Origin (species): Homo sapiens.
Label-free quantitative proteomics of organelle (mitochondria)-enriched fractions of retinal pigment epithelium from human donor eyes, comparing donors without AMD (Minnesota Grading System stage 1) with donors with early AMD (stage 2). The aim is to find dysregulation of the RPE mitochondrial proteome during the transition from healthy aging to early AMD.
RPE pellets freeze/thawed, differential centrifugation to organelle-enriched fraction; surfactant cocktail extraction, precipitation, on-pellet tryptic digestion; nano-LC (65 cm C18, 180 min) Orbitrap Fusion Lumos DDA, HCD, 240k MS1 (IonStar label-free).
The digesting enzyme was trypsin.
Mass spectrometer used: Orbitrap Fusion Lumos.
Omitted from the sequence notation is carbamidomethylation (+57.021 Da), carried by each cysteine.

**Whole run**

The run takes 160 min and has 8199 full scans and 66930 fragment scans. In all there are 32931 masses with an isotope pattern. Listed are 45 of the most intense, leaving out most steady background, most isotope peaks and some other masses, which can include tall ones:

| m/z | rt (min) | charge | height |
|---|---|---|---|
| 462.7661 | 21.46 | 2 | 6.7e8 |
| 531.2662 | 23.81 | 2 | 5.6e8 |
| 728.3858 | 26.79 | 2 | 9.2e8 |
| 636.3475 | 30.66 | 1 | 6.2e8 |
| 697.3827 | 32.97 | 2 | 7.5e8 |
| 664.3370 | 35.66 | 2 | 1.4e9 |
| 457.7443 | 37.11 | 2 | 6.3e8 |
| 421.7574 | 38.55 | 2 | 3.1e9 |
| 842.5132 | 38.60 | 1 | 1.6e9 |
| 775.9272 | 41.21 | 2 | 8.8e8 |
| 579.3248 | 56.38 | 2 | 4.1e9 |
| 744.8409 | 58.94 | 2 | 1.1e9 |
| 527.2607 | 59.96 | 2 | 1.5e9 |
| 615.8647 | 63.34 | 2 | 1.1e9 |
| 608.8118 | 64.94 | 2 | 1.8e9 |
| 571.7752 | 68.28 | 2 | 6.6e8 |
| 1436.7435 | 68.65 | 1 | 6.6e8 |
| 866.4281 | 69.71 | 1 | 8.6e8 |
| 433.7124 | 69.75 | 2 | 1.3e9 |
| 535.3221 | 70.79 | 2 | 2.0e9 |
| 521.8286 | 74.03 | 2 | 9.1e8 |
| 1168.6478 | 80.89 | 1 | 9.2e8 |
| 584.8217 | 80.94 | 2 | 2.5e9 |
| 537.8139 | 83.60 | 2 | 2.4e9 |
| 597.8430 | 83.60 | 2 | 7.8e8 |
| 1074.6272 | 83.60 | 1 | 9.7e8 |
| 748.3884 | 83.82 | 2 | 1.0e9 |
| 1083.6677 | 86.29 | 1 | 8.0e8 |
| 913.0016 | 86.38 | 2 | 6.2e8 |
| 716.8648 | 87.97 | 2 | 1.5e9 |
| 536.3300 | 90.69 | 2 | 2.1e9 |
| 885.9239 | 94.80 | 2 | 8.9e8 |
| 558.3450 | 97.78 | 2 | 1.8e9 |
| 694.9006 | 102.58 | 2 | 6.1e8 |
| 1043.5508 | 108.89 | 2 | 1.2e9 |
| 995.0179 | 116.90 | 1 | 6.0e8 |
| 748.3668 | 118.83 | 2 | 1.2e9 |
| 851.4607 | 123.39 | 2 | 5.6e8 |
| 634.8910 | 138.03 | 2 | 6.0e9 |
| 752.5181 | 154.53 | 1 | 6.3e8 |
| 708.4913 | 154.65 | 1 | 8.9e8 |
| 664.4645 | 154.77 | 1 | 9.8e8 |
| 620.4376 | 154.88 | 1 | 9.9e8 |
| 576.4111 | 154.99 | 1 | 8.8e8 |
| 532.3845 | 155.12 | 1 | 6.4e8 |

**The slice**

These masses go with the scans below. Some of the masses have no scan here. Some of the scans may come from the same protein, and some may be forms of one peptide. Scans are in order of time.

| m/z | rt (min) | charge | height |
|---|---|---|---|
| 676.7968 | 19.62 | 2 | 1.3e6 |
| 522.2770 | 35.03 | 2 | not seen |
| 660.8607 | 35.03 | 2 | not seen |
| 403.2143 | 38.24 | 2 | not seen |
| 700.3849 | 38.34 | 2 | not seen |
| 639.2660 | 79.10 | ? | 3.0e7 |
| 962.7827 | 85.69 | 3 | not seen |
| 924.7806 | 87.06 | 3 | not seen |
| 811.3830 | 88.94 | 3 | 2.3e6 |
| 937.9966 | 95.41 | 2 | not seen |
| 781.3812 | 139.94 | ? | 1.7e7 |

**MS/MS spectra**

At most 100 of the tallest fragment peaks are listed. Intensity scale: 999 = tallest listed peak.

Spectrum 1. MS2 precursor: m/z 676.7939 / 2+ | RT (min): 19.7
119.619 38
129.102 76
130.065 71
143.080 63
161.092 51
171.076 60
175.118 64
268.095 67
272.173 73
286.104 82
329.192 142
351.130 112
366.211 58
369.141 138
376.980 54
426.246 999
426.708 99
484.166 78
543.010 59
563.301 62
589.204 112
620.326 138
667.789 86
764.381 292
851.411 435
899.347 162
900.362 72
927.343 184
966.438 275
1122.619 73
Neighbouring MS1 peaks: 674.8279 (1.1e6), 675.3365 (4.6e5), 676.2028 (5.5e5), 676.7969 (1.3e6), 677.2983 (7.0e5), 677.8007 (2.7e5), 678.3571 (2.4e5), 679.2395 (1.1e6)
Proposed peptide: [-17.0265]-QSSTDSSGGHPGPR
Estimated probability: 0.99
Source protein: WW domain-containing transcription regulator protein 1 (WWTR1, Q9GZV5)
Interpreted peaks: 175.118 (y1), 272.173 (y2), 329.192 (y3), 426.246 (y4), 563.301 (y5), 620.326 (y6), 764.381 (y8), 851.411 (y9), 966.438 (y10), 286.104 (b3), 589.204 (b6), 927.343 (b10), 268.095 (b3-H2O), 369.141 (b4-H2O), 484.166 (b5-H2O), 171.076 (a2), 899.347 (a10), 667.789 (p-H2O++)

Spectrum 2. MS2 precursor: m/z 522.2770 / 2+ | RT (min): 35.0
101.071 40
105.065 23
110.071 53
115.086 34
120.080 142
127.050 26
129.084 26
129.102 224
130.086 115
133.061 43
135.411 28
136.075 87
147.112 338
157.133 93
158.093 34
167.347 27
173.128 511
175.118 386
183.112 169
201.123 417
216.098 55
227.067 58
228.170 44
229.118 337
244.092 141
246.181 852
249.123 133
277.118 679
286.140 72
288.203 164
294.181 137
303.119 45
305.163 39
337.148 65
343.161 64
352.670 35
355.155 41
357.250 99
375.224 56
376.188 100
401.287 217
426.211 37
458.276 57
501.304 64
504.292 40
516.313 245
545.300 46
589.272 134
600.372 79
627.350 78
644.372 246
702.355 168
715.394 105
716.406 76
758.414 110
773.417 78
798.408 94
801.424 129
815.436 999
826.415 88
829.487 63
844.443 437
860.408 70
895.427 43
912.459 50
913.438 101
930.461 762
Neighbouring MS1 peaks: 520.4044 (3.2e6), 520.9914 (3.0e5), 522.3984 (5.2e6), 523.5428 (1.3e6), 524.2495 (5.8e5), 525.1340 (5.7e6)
Proposed peptide: LDGNQDLIR
Estimated probability: 0.99
Source protein: Isocitrate dehydrogenase [NADP], mitochondrial (IDH2, P48735)
Interpreted peaks: 175.118 (y1), 288.203 (y2), 401.287 (y3), 516.313 (y4), 644.372 (y5), 758.414 (y6), 815.436 (y7), 930.461 (y8), 229.118 (b2), 286.140 (b3), 158.093 (y1-NH3), 627.350 (y5-NH3), 798.408 (y7-NH3), 912.459 (y8-H2O), 913.438 (y8-NH3), 201.123 (a2), 216.098 (int QD-CO), 244.092 (int QD), 101.071 (Q immonium)

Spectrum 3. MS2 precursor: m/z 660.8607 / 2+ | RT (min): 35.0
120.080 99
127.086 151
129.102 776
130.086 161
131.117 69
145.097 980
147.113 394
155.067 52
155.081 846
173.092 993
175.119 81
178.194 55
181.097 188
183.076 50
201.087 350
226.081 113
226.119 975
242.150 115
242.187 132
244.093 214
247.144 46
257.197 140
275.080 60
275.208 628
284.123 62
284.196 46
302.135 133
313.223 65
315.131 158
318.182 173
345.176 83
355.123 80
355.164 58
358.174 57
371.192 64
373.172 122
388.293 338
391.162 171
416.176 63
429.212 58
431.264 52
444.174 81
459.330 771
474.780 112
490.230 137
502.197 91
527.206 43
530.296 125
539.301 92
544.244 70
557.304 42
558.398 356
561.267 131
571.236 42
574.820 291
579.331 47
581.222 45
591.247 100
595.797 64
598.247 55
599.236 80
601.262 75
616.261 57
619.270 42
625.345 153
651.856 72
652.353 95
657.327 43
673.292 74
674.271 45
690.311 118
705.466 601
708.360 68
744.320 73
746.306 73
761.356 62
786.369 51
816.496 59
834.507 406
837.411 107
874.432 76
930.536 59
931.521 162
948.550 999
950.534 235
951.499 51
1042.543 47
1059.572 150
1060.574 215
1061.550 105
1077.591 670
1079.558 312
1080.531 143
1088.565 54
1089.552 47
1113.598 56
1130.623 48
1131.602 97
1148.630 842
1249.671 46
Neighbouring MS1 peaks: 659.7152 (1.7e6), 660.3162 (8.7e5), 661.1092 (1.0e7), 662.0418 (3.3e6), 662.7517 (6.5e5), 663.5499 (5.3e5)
Proposed peptide: ATAENEFVALKK
Estimated probability: 0.99
Source protein: Keratin, type II cuticular Hb3 (KRT83, P78385) (or a close relative), a common contaminant
Interpreted peaks: 147.113 (y1), 275.208 (y2), 388.293 (y3), 459.330 (y4), 558.398 (y5), 705.466 (y6), 834.507 (y7), 948.550 (y8), 474.780 (y8++), 1077.591 (y9), 539.301 (y9++), 1148.630 (y10), 574.820 (y10++), 1249.671 (y11), 625.345 (y11++), 173.092 (b2), 373.172 (b4), 616.261 (b6), 129.102 (y1-H2O), 130.086 (y1-NH3), 257.197 (y2-H2O), 816.496 (y7-H2O), 930.536 (y8-H2O), 931.521 (y8-NH3), 1060.574 (y9-NH3), 530.296 (y9-H2O++), 1130.623 (y10-H2O), 1131.602 (y10-NH3), 155.081 (b2-H2O), 226.119 (b3-H2O), 355.164 (b4-H2O), 598.247 (b6-H2O), 599.236 (b6-NH3), 746.306 (b7-NH3), 145.097 (a2), 345.176 (a4), 651.856 (p-H2O++), 652.353 (p-NH3++), 183.076 (int AE-H2O), 201.087 (int AE), 226.081 (int EN-H2O), 242.187 (int LK), 244.093 (int EN), 247.144 (int FV), 284.123 (int TAE-H2O), 284.196 (int VAL), 302.135 (int TAE), 313.223 (int ALK), 315.131 (int AEN), 318.182 (int FVA), 391.162 (int NEF), 416.176 (int TAEN), 431.264 (int FVAL), 444.174 (int AENE), 490.230 (int NEFV), 120.080 (F immonium)

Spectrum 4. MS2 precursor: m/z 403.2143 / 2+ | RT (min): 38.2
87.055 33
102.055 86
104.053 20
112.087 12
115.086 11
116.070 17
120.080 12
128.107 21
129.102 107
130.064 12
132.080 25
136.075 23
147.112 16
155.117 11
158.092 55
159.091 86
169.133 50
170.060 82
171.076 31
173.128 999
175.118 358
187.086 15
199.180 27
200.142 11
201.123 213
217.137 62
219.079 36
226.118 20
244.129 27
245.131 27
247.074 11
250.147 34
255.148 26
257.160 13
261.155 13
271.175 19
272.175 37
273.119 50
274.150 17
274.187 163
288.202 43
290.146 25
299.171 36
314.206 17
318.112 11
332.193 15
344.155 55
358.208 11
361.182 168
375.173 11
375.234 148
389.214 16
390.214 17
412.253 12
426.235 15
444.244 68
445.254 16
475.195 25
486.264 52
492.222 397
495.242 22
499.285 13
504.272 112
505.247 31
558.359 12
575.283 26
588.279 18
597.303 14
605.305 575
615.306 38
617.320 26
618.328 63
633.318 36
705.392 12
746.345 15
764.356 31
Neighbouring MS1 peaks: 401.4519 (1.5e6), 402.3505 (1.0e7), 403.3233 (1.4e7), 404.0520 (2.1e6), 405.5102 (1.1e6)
Proposed peptide: SLLMADR
Estimated probability: 0.99
Source protein: Osteopetrosis-associated transmembrane protein 1 (OSTM1, Q86WC4)
Interpreted peaks: 175.118 (y1), 290.146 (y2), 361.182 (y3), 492.222 (y4), 605.305 (y5), 201.123 (b2), 314.206 (b3), 158.092 (y1-NH3), 273.119 (y2-NH3), 344.155 (y3-NH3), 475.195 (y4-NH3), 588.279 (y5-NH3), 173.128 (a2), 217.137 (int LM-CO), 245.131 (int LM), 318.112 (int MAD), 104.053 (M immonium), 112.087 (R-NH3 immonium)
Likely also present: SLKDMEESIR/3 at m/z 403.20, with 288.202 (y2), 375.234 (y3), 444.244 (b4), 575.283 (b5), 633.318 (y5), 764.356 (y6)

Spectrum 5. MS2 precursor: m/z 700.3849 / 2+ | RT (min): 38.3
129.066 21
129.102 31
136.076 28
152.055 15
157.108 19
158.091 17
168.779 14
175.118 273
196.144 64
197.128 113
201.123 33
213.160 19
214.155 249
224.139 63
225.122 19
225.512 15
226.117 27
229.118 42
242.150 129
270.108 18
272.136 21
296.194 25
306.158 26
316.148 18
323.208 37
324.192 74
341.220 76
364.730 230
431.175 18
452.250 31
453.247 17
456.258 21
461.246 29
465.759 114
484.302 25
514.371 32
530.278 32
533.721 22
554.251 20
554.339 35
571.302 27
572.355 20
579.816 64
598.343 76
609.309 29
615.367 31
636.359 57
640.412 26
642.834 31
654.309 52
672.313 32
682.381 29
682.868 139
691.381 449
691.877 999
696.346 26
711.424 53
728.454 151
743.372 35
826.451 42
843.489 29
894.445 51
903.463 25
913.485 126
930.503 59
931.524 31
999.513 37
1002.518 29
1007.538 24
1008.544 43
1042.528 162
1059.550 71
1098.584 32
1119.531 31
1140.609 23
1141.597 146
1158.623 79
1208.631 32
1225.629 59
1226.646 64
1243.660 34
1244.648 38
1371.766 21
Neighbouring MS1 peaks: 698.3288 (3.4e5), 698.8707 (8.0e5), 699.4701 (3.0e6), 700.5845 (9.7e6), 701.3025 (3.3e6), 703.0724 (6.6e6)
Proposed peptide: QLVESDINGLRR
Estimated probability: 0.99
Interpreted peaks: 175.118 (y1), 615.367 (y5), 728.454 (y6), 364.730 (y6++), 843.489 (y7), 930.503 (y8), 465.759 (y8++), 1059.550 (y9), 530.278 (y9++), 1158.623 (y10), 579.816 (y10++), 636.359 (y11++), 242.150 (b2), 341.220 (b3), 672.313 (b6), 157.108 (y1-H2O), 158.091 (y1-NH3), 484.302 (y4-NH3), 598.343 (y5-NH3), 711.424 (y6-NH3), 826.451 (y7-NH3), 913.485 (y8-NH3), 1042.528 (y9-NH3), 1140.609 (y10-H2O), 1141.597 (y10-NH3), 571.302 (y10-NH3++), 224.139 (b2-H2O), 225.122 (b2-NH3), 323.208 (b3-H2O), 324.192 (b3-NH3), 452.250 (b4-H2O), 654.309 (b6-H2O), 1208.631 (b11-NH3), 214.155 (a2), 691.381 (p-H2O++), 691.877 (p-NH3++), 201.123 (int VE-CO), 213.160 (int LV), 229.118 (int VE), 316.148 (int VES), 431.175 (int VESD)

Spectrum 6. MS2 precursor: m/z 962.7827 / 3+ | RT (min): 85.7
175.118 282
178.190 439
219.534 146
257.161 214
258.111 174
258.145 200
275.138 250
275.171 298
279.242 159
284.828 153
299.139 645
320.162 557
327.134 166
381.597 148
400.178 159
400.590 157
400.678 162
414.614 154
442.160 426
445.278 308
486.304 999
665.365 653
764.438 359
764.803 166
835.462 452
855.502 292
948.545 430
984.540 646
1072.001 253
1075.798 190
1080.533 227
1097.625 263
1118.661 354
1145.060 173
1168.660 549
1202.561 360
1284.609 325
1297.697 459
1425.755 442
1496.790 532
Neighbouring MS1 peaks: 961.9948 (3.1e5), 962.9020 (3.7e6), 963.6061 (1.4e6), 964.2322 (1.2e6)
Proposed peptide: GVYYDESCNSDNLNHAVLAVGYGIQK
Estimated probability: 0.90
Source protein: Cathepsin K (CTSK, P43235)
Interpreted peaks: 275.171 (y2), 445.278 (y4), 665.365 (y6), 764.438 (y7), 835.462 (y8), 948.545 (y9), 1118.661 (y11), 1080.533 (y20++), 1145.060 (y21++), 1202.561 (y22++), 320.162 (b3), 257.161 (y2-H2O), 258.145 (y2-NH3), 1072.001 (y20-NH3++), 442.160 (int YYD)

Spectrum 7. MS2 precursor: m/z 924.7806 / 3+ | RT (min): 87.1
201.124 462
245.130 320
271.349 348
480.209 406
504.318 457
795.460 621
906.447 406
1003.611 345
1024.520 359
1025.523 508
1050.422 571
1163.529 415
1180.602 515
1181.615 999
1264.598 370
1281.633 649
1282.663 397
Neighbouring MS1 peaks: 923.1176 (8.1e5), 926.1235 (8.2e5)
Proposed peptide: VTPNGYTLDQCIQTGVDN[+0.9840]PGHPFIK
Estimated probability: 0.85
Source protein: Creatine kinase S-type, mitochondrial (CKMT2, P17540)
Interpreted peaks: 504.318 (y4), 795.460 (y7), 1025.523 (y9), 1181.615 (y11), 1282.663 (y12), 906.447 (y16++), 201.124 (b2), 245.130 (int PF)

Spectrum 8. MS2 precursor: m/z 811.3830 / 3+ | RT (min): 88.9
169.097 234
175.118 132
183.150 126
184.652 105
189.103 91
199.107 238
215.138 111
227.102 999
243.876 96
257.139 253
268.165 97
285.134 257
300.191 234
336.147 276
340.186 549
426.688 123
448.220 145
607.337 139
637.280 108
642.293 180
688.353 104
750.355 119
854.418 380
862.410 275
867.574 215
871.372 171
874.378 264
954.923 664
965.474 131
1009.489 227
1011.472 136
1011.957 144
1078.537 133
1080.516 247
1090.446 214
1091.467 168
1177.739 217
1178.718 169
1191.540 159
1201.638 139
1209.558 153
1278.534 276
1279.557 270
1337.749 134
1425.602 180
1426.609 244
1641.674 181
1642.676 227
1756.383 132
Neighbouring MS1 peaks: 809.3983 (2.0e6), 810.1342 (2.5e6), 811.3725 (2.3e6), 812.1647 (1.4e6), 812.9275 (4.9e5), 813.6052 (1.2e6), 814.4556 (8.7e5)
Proposed peptide: LAPELPAVSEFSTSETMGHSADR
Estimated probability: 0.90
Source protein: Trifunctional enzyme subunit beta, mitochondrial (HADHB, P55084)
Interpreted peaks: 175.118 (y1), 448.220 (y4), 642.293 (y6), 874.378 (y8), 1090.446 (y10), 1278.534 (y12), 1425.602 (y13), 1641.674 (y15), 954.923 (y18++), 1011.472 (y19++), 268.165 (int PAV), 340.186 (int PEL), 1426.609 (y13 M+1), 1642.676 (y15 M+1)

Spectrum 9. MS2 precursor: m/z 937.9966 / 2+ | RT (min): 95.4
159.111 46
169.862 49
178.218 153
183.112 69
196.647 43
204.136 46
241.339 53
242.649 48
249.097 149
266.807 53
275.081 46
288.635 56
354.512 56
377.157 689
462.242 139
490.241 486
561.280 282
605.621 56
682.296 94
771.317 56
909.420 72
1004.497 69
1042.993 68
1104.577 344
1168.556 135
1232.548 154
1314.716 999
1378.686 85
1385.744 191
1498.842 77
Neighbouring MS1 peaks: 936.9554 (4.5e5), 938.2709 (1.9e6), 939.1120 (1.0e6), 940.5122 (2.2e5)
Proposed peptide: [-17.0265]-QHQLAPLPAQAVFASGTR
Estimated probability: 0.90
Source protein: Piezo-type mechanosensitive ion channel component 1 (PIEZO1, Q92508)
Interpreted peaks: 1104.577 (y11), 1314.716 (y13), 1385.744 (y14), 1498.842 (y15), 249.097 (b2), 377.157 (b3), 490.241 (b4), 561.280 (b5), 462.242 (a4)

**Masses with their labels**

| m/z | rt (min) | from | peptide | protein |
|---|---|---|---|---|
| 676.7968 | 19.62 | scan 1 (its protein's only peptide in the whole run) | [-17.0265]-QSSTDSSGGHPGPR | WWTR1 (rests on one peptide) |
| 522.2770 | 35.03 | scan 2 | LDGNQDLIR | IDH2 |
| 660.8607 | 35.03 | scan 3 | ATAENEFVALKK | KRT83 (or a close relative), a contaminant |
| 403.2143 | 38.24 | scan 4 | SLLMADR | OSTM1 |
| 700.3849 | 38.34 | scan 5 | QLVESDINGLRR | - |
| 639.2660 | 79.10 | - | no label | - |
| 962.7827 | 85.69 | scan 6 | GVYYDESCNSDNLNHAVLAVGYGIQK | CTSK |
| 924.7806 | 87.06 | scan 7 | VTPNGYTLDQCIQTGVDN[+0.9840]PGHPFIK | CKMT2 |
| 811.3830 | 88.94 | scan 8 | LAPELPAVSEFSTSETMGHSADR | HADHB |
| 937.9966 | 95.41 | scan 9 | [-17.0265]-QHQLAPLPAQAVFASGTR | PIEZO1 |
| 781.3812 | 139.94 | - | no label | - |